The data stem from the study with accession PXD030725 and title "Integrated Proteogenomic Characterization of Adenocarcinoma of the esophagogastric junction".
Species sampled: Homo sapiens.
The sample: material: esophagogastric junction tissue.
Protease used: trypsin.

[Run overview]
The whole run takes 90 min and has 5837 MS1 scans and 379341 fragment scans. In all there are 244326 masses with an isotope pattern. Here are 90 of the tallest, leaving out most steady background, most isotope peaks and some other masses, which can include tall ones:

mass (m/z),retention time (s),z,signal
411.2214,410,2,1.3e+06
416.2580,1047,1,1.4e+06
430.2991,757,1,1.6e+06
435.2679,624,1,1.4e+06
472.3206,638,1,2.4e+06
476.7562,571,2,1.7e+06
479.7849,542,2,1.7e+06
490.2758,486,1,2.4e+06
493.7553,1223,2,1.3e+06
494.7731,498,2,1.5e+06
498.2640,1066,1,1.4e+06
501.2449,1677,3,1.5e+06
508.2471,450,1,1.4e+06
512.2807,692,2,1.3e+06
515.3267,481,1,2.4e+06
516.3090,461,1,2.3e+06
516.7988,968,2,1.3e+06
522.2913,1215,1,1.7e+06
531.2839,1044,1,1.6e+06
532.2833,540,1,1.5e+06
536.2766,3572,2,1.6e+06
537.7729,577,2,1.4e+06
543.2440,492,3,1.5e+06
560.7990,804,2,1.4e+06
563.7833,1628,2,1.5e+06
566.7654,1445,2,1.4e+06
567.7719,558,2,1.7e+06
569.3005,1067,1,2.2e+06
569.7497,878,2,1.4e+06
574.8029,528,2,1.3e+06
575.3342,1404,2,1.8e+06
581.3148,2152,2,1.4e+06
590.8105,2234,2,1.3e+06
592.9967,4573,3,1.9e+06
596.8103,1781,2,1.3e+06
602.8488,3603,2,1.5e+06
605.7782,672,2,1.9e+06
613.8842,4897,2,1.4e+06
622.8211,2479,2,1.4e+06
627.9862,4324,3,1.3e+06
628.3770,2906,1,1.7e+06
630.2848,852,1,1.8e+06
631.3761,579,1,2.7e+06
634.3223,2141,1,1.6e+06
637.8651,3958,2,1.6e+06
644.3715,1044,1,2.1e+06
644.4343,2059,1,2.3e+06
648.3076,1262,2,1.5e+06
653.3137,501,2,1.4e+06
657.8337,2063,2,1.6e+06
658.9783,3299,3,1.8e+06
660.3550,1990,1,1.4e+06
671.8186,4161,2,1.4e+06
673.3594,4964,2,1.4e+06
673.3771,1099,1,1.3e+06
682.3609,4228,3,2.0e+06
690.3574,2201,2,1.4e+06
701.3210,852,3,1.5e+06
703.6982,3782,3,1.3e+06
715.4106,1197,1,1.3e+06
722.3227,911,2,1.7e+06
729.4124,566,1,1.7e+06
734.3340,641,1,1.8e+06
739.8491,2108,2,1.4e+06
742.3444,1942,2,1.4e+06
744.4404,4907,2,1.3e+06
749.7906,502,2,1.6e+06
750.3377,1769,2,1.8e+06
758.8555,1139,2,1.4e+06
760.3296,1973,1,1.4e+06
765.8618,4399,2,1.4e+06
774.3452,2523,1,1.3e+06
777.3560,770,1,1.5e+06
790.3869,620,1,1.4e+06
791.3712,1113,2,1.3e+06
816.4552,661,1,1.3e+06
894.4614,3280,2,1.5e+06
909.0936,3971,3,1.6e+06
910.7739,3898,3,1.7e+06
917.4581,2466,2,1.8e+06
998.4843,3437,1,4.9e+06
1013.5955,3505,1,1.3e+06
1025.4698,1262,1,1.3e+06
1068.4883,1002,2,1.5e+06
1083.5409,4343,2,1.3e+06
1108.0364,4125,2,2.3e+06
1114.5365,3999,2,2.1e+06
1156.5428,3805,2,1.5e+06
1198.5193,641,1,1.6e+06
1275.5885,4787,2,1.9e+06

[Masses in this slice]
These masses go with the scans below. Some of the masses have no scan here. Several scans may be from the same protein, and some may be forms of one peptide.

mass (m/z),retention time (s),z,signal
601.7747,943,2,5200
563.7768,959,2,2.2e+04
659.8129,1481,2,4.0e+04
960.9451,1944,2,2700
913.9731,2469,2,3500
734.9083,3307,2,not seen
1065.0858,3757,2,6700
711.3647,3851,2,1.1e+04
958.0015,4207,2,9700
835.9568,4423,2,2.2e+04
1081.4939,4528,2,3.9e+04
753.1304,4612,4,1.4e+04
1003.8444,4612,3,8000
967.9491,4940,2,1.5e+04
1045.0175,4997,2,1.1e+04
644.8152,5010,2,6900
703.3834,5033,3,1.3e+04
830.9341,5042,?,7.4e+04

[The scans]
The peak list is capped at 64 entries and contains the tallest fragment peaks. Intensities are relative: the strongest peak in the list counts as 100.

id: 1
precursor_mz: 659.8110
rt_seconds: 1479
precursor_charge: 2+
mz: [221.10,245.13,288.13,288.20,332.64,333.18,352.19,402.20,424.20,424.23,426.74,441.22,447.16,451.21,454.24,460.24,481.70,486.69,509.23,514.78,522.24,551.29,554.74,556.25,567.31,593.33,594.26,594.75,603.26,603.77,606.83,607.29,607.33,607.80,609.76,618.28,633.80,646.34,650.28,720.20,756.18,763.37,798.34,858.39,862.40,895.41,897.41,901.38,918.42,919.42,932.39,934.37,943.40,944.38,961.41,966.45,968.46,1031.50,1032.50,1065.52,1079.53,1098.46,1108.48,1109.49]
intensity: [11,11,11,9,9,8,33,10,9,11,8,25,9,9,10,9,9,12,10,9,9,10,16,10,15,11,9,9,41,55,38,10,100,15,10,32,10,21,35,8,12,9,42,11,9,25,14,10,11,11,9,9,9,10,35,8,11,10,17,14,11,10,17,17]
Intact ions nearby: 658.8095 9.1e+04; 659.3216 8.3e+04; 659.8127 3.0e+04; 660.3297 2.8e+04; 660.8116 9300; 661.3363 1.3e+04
Peak annotations:
y9++ iso1: 603.77
y6: 798.34
y9++: 603.26
y7: 961.41
y3: 441.22
y8: 1108.48
y8++: 554.74
y7-NH3: 944.38
y4: 556.25
y7-H2O: 943.40
b6: 763.37
y9-H2O++: 594.26
y9-NH3++: 594.75
Leading candidate: LPFYNQDHER, 99%

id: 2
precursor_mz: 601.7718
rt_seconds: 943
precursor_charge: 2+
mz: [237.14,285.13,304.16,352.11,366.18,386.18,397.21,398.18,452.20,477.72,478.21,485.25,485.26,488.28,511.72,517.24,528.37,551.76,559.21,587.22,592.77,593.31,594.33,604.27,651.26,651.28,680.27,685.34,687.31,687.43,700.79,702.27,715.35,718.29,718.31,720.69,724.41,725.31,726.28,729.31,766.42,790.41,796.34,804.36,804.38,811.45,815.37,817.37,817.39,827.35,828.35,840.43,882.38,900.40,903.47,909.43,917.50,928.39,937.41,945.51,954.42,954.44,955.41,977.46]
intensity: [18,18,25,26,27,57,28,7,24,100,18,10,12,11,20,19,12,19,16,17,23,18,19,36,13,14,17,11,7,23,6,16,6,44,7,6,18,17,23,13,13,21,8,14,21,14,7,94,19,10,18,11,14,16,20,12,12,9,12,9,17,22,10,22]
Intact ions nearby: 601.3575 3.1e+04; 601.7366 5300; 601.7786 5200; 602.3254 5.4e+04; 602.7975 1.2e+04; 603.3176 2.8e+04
Peak annotations:
y8++: 477.72
y7: 817.37
b3: 386.18
y6: 718.29
y2: 304.16
precursor-H2O++: 592.77
y8: 954.42
y8-NH3: 937.41
b4: 485.25
b6: 687.31
Leading candidate: TFHVDSPDER, 99%

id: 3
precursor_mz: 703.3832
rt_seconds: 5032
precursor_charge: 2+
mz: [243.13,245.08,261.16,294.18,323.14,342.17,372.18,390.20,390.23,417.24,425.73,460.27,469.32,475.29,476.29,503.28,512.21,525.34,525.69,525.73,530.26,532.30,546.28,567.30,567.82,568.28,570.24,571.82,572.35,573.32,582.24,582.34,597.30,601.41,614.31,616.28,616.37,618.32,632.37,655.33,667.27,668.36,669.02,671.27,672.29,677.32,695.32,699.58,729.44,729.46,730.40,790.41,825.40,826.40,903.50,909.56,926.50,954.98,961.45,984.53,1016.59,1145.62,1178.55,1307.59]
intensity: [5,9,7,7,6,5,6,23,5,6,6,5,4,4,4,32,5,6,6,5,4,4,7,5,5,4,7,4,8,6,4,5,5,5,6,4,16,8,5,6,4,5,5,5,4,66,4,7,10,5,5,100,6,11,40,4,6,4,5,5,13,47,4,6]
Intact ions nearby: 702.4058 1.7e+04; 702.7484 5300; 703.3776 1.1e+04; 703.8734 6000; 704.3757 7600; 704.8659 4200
Peak annotations:
y6: 790.41
y5: 677.32
y9: 1145.62
y7: 903.50
b4: 503.28
b3: 390.20
b5: 616.37
y8: 1016.59
y4: 546.28
b2: 261.16
y9++: 573.32
y3: 417.24
internal-EL: 243.13
b6: 729.46
a4: 475.29
Leading candidate: LFELILMEEIR, 99%

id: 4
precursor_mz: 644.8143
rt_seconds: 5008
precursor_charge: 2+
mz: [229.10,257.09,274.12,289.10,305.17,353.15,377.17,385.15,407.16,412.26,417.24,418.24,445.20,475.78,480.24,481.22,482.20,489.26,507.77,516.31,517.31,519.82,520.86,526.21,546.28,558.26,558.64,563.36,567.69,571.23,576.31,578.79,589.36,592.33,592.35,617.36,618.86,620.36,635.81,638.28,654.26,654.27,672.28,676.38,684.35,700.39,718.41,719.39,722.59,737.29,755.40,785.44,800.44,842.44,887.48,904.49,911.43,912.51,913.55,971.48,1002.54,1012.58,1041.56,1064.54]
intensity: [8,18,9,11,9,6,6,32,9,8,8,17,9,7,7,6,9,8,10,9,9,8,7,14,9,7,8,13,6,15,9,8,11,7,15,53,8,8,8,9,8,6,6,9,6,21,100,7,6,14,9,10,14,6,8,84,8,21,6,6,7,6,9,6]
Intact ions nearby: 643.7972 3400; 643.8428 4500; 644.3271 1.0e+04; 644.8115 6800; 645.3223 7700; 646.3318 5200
Peak annotations:
y6: 718.41
y7: 904.49
y5: 617.36
b3: 385.15
y6-H2O: 700.39
b2: 257.09
b4: 571.23
y8-H2O++: 507.77
y4: 516.31
precursor-H2O++: 635.81
a2: 229.10
y3: 417.24
y7-NH3: 887.48
b5: 672.28
b5-H2O: 654.27
Leading candidate: C[Pyro-carbamidomethyl]LQWTTVIER, 75%

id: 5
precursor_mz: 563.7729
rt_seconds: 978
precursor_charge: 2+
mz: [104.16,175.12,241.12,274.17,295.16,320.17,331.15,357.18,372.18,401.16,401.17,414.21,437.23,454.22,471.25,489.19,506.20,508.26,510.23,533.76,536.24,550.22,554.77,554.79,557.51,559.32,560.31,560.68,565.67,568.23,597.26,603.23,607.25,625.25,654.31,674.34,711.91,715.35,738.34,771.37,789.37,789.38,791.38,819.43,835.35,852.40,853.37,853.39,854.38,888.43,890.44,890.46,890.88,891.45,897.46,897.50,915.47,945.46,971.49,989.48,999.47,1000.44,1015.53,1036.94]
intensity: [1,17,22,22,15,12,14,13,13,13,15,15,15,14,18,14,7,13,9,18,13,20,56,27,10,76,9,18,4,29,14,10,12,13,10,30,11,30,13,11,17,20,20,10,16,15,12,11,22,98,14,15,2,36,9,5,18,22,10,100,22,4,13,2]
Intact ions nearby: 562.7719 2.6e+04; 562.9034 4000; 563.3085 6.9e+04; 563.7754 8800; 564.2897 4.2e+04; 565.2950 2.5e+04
Peak annotations:
y9: 989.48
y8: 888.43
y5: 559.32
precursor-H2O++: 554.77
y6: 674.34
b5: 568.23
b5-H2O: 550.22
y1: 175.12
y7: 789.37
b8-H2O: 835.35
b7: 738.34
y3-NH3: 372.18
b6: 625.25
b3-H2O: 320.17
b8: 853.37
b6-H2O: 607.25
y7-H2O: 771.37
y9-H2O: 971.49
Leading candidate: HTVDDGLDVR, 99%

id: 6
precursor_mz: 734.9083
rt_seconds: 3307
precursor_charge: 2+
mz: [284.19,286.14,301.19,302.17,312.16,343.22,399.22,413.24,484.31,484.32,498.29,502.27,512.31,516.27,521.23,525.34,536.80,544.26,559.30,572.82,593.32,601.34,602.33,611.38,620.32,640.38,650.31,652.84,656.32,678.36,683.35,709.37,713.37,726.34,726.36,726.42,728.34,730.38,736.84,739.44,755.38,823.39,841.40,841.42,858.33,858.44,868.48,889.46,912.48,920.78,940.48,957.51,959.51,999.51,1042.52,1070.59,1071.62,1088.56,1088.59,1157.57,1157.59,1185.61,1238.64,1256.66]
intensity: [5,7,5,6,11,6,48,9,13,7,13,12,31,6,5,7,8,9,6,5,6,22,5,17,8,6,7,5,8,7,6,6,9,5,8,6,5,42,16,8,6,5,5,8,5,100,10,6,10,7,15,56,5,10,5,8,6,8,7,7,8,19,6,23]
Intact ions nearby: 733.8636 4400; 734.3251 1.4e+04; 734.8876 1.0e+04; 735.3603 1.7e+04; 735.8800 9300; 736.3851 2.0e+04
Peak annotations:
y7: 858.44
y8: 957.51
b4: 399.22
y6: 730.38
b5: 512.31
y11: 1256.66
y5: 601.34
y10: 1185.61
b6: 611.38
y8-NH3: 940.48
a5: 484.31
y4: 502.27
b8: 868.48
y9: 1070.59
b7: 739.44
y11-NH3++: 620.32
y7-NH3: 841.42
y12++: 678.36
y10++: 593.32
y11-H2O: 1238.64
Leading candidate: LVADLVQEVQQAR, 99%

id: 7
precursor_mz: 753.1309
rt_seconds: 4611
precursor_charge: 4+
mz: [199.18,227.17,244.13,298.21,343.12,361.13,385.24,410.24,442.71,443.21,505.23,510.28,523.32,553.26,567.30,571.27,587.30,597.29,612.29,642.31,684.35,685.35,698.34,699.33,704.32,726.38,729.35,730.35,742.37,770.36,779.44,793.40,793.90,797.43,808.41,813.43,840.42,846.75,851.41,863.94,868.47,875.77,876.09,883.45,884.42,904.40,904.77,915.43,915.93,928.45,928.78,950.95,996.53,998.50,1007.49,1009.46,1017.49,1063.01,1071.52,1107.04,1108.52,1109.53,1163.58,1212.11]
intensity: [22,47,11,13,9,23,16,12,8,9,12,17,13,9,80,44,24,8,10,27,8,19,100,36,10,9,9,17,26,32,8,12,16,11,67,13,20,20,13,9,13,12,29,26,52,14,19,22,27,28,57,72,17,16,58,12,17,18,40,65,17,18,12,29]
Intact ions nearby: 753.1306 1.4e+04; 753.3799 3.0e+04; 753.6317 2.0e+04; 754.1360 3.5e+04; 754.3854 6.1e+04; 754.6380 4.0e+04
Peak annotations:
y6: 698.34
y5: 567.30
y16++: 950.95
y21+++: 808.41
y19++: 1107.04
y17++: 1007.49
y25+++ iso1: 928.78
y7: 884.42
b2: 227.17
y18++: 1071.52
y21++: 1212.11
y23+++ iso1: 876.09
y25+++: 928.45
y15++ iso1: 915.93
b6: 587.30
internal-ASSD: 361.13
a2: 199.18
y15++: 915.43
y22+++: 846.75
y24+++: 904.77
y18-NH3++: 1063.01
y9-NH3: 1109.53
y9-H2O: 1108.52
b10: 996.53
y4: 510.28
y13++ iso1: 793.90
b19-NH3++: 998.50
b4: 385.24
internal-PLAQI: 523.32
b9: 868.47
b3: 298.21
y20++: 1163.58
internal-PLAQ: 410.24
y13++: 793.40
y23+++: 875.77
internal-DK: 244.13
b8: 797.43
y12++: 729.35
y7++ iso1: 443.21
y7++: 442.71
b7: 684.35
Leading candidate: LLASSDPLAQIAEDKPYAELWMGTHPR, 99%

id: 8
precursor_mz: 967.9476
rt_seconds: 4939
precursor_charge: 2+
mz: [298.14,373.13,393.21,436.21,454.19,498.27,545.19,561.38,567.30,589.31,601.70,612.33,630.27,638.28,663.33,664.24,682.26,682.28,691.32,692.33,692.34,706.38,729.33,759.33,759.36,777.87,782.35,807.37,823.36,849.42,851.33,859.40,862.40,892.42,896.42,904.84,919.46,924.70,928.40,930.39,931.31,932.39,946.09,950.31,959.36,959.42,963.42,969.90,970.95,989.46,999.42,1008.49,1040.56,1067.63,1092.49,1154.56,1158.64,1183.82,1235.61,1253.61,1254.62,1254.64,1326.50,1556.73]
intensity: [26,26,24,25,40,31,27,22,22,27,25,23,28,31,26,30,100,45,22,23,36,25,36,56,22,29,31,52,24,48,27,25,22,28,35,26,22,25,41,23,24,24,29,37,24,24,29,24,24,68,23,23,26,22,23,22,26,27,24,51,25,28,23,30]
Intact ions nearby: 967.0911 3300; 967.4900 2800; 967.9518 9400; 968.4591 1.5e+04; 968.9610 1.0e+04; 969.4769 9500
Peak annotations:
y6: 682.26
b9-H2O: 989.46
b11: 1253.61
b7: 849.42
y8: 928.40
b14: 1556.73
y6-H2O: 664.24
b6: 663.33
precursor-NH3++: 959.42
b11-H2O: 1235.61
y9: 999.42
b10: 1154.56
Leading candidate: IYTSPTWSAFVTDSSWS, 85%

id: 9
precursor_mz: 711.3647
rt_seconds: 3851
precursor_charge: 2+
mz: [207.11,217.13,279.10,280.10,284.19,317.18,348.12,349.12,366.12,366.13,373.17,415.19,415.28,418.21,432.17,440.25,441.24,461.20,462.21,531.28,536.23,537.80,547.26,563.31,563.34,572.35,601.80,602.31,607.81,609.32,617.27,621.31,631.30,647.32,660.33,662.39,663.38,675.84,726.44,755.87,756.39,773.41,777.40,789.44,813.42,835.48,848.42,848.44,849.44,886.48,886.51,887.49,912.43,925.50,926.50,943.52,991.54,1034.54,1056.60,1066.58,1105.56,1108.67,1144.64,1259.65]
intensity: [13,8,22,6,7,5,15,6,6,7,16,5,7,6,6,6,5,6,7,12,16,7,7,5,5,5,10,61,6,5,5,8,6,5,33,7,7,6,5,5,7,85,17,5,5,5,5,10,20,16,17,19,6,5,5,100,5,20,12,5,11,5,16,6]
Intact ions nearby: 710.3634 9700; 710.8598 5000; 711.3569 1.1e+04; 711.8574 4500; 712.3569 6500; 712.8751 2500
Peak annotations:
y8: 943.52
y6: 773.41
y5: 660.33
b2: 279.10
y7: 886.51
internal-DSLG: 373.17
b5: 536.23
b3-H2O: 348.12
y4: 531.28
y9: 1056.60
y11-NH3++: 621.31
b3: 366.13
y6-NH3: 756.39
b4-H2O: 461.20
b6-H2O: 631.30
y3: 418.21
y8-NH3: 926.50
y10-H2O++: 563.31
y8-H2O: 925.50
Leading candidate: YDSLGLLELDQR, 99%

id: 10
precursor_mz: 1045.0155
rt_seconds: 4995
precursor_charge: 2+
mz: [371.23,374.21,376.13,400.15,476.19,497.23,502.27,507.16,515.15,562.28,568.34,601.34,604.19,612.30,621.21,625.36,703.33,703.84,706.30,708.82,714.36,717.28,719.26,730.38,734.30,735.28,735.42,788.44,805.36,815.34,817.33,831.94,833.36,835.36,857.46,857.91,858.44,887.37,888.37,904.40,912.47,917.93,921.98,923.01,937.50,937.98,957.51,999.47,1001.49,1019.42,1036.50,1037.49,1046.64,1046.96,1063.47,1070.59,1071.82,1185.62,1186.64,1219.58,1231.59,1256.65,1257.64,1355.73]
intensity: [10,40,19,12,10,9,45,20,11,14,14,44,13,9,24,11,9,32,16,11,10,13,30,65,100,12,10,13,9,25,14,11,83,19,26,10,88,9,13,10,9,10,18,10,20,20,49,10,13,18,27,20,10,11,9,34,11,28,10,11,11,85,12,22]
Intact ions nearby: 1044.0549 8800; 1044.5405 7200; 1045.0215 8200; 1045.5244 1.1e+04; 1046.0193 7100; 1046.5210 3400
Relative to scan 6, this peptide measures about 620.21 Da heavier. Recurring here: scan 6's y4, y5, y6, y7, y8, y9, y10 and y11. Moved by the same mass: that scan's b4 to 1019.42 (b9 here), b6 to 1231.59 (b11 here).
Peak annotations:
b6: 734.30
y7: 858.44
y11: 1256.65
b7: 833.36
y6: 730.38
y8: 957.51
y4: 502.27
y5: 601.34
y3: 374.21
y9: 1070.59
y10: 1185.62
precursor-NH3++: 1036.50
y15++: 857.46
b7-H2O: 815.34
b5: 621.21
y12: 1355.73
b4: 507.16
b3: 376.13
b9: 1019.42
a6: 706.30
b5-NH3: 604.19
b6-NH3: 717.28
y17++: 1001.49
b11: 1231.59
b8: 904.40
a7: 805.36
b8-NH3: 887.37
y16-H2O++: 912.47
Leading candidate: SC[Carbamidomethyl]QMNLVADLVQEVQQAR, 99%

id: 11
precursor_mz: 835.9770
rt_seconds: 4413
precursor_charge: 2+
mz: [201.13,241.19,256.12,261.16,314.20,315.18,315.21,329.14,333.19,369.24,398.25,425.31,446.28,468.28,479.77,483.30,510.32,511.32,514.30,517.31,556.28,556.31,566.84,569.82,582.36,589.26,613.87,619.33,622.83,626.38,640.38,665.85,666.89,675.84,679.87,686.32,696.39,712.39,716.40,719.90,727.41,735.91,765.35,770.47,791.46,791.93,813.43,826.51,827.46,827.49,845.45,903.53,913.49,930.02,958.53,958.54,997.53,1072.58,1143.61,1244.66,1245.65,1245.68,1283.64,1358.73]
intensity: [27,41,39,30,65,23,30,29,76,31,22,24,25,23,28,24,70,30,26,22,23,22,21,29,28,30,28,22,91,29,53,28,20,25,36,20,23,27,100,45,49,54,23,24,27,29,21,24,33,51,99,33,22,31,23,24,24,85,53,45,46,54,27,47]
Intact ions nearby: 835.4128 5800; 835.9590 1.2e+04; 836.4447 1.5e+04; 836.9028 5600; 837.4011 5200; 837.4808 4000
Peak annotations:
y6: 716.40
y7: 845.45
y11++: 622.83
y9: 1072.58
y2: 333.19
b5-H2O: 510.32
b3: 314.20
y13++: 735.91
y10: 1143.61
y13-NH3++: 727.41
y11: 1244.66
precursor-NH3++: 827.46
internal-EAQ: 329.14
y8++: 479.77
b2: 201.13
y3: 446.28
b8: 826.51
b7-NH3: 696.39
y8: 958.53
y2-H2O: 315.18
y4: 517.31
Leading candidate: TVILTANLEAQALWK, 99%

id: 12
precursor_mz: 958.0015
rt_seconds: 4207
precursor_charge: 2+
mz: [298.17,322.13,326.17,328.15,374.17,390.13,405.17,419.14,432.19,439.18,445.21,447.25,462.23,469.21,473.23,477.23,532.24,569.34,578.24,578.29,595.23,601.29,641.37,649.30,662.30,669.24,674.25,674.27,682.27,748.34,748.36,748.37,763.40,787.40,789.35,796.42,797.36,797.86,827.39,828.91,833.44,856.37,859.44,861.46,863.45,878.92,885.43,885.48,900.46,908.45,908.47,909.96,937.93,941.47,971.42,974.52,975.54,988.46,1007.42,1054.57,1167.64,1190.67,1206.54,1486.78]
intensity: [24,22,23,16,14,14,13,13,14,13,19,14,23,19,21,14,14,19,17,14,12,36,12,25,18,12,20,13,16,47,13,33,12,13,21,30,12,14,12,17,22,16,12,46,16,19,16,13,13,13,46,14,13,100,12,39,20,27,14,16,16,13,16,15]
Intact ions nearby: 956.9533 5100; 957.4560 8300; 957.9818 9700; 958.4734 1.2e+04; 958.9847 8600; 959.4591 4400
Peak annotations:
y9: 941.47
y16++: 908.47
b7: 861.46
b8: 974.52
b5: 601.29
b6: 748.37
internal-PEFQF: 649.30
a3: 298.17
y9-H2O++: 462.23
b3: 326.17
b4: 473.23
y5: 569.34
y11: 1167.64
y10: 1054.57
internal-PEF: 374.17
internal-EFQ: 405.17
Leading candidate: VPEFQFLIGDEAATHLK, 99%

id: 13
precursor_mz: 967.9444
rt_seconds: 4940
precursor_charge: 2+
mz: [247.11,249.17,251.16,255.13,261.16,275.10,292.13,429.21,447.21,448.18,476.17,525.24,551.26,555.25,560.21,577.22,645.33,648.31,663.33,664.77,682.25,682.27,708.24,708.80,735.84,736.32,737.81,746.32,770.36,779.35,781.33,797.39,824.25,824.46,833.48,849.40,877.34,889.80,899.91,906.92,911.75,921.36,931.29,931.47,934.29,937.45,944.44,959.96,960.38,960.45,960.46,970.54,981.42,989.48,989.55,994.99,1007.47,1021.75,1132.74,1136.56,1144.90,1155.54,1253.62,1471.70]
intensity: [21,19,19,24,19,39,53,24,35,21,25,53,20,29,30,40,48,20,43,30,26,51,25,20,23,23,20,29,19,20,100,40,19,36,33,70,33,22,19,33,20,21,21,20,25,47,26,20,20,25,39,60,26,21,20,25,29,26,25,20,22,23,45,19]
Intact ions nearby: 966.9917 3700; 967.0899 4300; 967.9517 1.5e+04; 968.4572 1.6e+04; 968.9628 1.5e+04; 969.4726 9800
The same precursor as scan 8 and at about the same time. The peaks in common include scan 8's b6, b7, b11 and y6.
Peak annotations:
y7: 781.33
b7: 849.40
y2: 292.13
y6: 682.27
b6-H2O: 645.33
b11: 1253.62
b6: 663.33
b4-H2O: 447.21
b9: 1007.47
y9-H2O: 981.42
internal-DSSW: 476.17
y4-H2O: 448.18
Leading candidate: IYTSPTWSAFVTDSSWS, 90%

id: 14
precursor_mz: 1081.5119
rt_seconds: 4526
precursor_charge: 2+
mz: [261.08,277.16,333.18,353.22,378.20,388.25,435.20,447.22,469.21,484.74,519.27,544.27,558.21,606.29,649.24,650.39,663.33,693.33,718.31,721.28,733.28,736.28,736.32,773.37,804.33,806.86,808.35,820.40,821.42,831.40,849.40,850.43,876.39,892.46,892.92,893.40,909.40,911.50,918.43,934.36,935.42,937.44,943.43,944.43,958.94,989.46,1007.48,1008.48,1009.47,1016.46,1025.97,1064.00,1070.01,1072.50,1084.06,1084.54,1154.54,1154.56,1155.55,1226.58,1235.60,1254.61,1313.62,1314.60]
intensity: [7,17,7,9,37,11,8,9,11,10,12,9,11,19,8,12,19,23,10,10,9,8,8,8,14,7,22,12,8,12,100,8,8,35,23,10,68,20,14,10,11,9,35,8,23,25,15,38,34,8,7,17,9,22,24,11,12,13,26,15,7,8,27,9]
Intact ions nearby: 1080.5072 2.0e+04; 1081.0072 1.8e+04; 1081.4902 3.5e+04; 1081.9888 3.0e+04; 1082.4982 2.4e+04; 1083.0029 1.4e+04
Compared with scan 8, the neutral mass is about 227.13 Da heavier. The peaks in common include scan 8's b6, b7 and b10. Shifted by that mass: scan 8's y6 to 909.40 (y8 here), y8 to 1155.55 (y10 here).
Peak annotations:
b7: 849.40
y8: 909.40
y9: 1008.48
b3: 378.20
y17++: 943.43
y12: 1313.62
y10: 1155.55
b9-H2O: 989.46
y6: 693.33
y16++: 892.92
y7: 808.35
precursor-H2O++: 1072.50
b6: 663.33
y5: 606.29
b2: 277.16
b9: 1007.48
y11: 1226.58
b8-H2O: 918.43
y4: 519.27
b10: 1154.54
b7-H2O: 831.40
b5-H2O: 544.27
b4-H2O: 447.22
a7: 821.42
y18-NH3++: 1016.46
y3: 333.18
b11-H2O: 1235.60
Leading candidate: IYTSPTWSAFVTDSSWSAR, 99%

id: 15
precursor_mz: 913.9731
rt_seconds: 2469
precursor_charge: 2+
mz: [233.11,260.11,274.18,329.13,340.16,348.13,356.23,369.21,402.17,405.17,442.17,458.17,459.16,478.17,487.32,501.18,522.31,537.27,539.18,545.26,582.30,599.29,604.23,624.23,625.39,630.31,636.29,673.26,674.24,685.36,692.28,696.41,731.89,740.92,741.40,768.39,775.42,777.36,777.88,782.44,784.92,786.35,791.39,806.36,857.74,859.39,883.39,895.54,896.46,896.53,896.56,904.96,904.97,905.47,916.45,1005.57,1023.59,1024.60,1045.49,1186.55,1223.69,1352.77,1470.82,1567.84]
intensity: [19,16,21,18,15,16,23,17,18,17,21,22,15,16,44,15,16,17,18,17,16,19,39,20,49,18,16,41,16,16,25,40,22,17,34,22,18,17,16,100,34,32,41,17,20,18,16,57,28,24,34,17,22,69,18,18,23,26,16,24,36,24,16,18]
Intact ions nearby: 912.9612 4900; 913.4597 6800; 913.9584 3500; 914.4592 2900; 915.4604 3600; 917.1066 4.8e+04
Peak annotations:
y7: 782.44
precursor-NH3++: 905.47
y8: 895.54
y4: 487.32
b6-H2O: 673.26
b14++: 791.39
b5: 604.23
y11: 1223.69
b7-H2O: 786.35
y9 iso1: 1024.60
b11-NH3: 1186.55
y3-H2O: 356.23
y9: 1023.59
y13-H2O++: 731.89
precursor-H2O++: 904.97
b4-H2O: 458.17
y14-H2O++: 775.42
y9-H2O: 1005.57
y14: 1567.84
b3-H2O: 329.13
y13++: 740.92
b6-NH3: 674.24
b2: 260.11
b9: 1045.49
Leading candidate: C[Carbamidomethyl]VSEQSLQLSAHLQVK, 99%

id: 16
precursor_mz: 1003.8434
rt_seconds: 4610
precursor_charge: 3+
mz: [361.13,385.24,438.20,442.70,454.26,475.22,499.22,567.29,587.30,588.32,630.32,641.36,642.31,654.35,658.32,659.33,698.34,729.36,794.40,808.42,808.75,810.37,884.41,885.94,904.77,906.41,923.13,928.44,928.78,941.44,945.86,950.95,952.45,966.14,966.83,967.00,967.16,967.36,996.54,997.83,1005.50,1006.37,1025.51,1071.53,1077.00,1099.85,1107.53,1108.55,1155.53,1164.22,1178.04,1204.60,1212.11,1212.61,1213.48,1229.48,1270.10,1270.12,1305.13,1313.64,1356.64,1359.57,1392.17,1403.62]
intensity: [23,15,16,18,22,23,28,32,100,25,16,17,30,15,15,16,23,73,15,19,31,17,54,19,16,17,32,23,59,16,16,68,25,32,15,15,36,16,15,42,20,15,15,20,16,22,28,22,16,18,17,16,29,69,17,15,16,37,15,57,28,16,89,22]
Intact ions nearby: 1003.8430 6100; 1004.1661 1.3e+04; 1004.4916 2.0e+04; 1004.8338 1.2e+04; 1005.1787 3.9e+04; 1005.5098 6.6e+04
The same neutral mass as scan 7, in a different charge state and at about the same time. The peaks in common include that scan's y5, y6, y7, y12++, y16++, y18++, y21++ and y24+++.
Peak annotations:
b6: 587.30
y25++: 1392.17
y12++: 729.36
y21++ iso1: 1212.61
y16++: 950.95
y7: 884.41
precursor-H2O+++: 997.83
y5: 567.29
y26+++: 966.14
y21++: 1212.11
y24++: 1356.64
internal-ASSD: 361.13
y6: 698.34
y9-H2O: 1108.55
y18++: 1071.53
y24+++: 904.77
b10: 996.54
b4: 385.24
Leading candidate: LLASSDPLAQIAEDKPYAELWMGTHPR, 90%

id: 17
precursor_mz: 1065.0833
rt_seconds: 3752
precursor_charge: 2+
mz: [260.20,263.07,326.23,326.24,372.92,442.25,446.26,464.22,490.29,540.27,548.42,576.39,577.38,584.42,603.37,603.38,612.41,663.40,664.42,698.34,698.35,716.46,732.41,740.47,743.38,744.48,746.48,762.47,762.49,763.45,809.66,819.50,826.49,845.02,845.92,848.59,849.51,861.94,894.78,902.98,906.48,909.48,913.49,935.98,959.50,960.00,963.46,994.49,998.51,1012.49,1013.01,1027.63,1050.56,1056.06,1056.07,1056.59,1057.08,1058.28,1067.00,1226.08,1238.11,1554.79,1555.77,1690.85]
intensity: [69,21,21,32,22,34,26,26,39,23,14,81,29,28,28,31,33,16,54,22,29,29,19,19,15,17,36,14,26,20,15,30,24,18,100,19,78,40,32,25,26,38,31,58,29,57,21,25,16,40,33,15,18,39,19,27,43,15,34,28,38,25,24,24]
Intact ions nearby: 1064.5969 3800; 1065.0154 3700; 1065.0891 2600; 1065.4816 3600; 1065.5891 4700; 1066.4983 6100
Peak annotations:
y16++: 845.92
b5: 576.39
b8: 849.51
precursor-NH3++ iso1: 1057.08
y4: 490.29
b3: 326.24
y5: 603.37
precursor-NH3++: 1056.59
y8: 906.48
b7: 762.49
y16: 1690.85
y6: 732.41
precursor-H2O++: 1056.07
b7-H2O: 744.48
Leading candidate: LVLLHSVSSSLSSSELTELK, 90%

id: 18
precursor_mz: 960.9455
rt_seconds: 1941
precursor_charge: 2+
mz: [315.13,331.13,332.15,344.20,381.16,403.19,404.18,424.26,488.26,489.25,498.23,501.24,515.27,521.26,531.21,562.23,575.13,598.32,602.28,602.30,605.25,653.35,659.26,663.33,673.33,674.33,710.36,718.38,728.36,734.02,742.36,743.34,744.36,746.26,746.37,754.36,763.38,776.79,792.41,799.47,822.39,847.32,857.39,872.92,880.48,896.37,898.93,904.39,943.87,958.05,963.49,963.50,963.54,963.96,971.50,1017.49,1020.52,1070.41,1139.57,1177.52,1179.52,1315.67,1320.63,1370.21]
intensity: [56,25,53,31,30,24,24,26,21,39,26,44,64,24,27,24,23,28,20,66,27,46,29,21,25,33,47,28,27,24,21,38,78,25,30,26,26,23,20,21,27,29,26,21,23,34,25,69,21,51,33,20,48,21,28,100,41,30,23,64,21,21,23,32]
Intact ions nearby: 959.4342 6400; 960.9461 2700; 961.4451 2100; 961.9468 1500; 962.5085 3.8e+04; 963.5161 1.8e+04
Peak annotations:
y10: 1017.49
b8: 744.36
b9: 904.39
b6: 602.30
y11: 1177.52
b5: 515.27
y17-H2O++: 822.39
b7: 673.33
y5: 521.26
y7: 663.33
Leading candidate: C[Carbamidomethyl]VAALSAAC[Carbamidomethyl]PQEAASTASR, 90%

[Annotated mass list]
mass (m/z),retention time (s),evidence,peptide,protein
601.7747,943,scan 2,TFHVDSPDER,AKT2
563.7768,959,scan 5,HTVDDGLDVR,CAND2
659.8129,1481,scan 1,LPFYNQDHER,AKT2
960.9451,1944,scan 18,C[Carbamidomethyl]VAALSAAC[Carbamidomethyl]PQEAASTASR,CAND2
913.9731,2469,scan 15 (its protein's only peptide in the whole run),C[Carbamidomethyl]VSEQSLQLSAHLQVK,LAMP3 (rests on one peptide)
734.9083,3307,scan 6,LVADLVQEVQQAR,FADD
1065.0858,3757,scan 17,LVLLHSVSSSLSSSELTELK,FADD
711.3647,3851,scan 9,YDSLGLLELDQR,AKT2
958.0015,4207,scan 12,VPEFQFLIGDEAATHLK,MPI
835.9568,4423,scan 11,TVILTANLEAQALWK,LGALS3BP
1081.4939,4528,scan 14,IYTSPTWSAFVTDSSWSAR,LGALS3BP
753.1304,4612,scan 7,LLASSDPLAQIAEDKPYAELWMGTHPR,MPI
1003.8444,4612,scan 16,LLASSDPLAQIAEDKPYAELWMGTHPR,MPI
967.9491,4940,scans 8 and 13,IYTSPTWSAFVTDSSWS,LGALS3BP
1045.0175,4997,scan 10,SC[Carbamidomethyl]QMNLVADLVQEVQQAR,FADD
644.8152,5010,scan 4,C[Pyro-carbamidomethyl]LQWTTVIER (uncertain),"AKT2 (or a close relative), if the peptide is right"
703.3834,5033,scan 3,LFELILMEEIR,AKT2 (or a close relative)
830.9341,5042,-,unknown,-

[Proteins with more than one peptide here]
- Scans 1, 2, 3 and 9: 4 peptides of RAC-beta serine/threonine-protein kinase (AKT2, P31751). These scans cover residues 87-96, 348-368 and 456-467 of its 481 residues. 1 of the peptides could also come from a close relative. Scan 4 may belong here too.
- Scans 5 and 18: 2 peptides of Cullin-associated NEDD8-dissociated protein 2 (CAND2, O75155). These scans cover residues 807-825 and 1078-1087 of its 1236 residues.
- Scans 6, 10 and 17: 3 peptides of FAS-associated death domain protein (FADD, Q13158). These scans cover residues 5-24 and 167-184 of its 208 residues.
- Scans 7, 12 and 16: 2 peptides of Mannose-6-phosphate isomerase (MPI, P34949). These scans cover residues 30-56 and 164-180 of its 423 residues.
- Scans 8, 11, 13 and 14: 3 peptides of Galectin-3-binding protein (LGALS3BP, Q08380). These scans cover residues 173-187 and 408-426 of its 585 residues.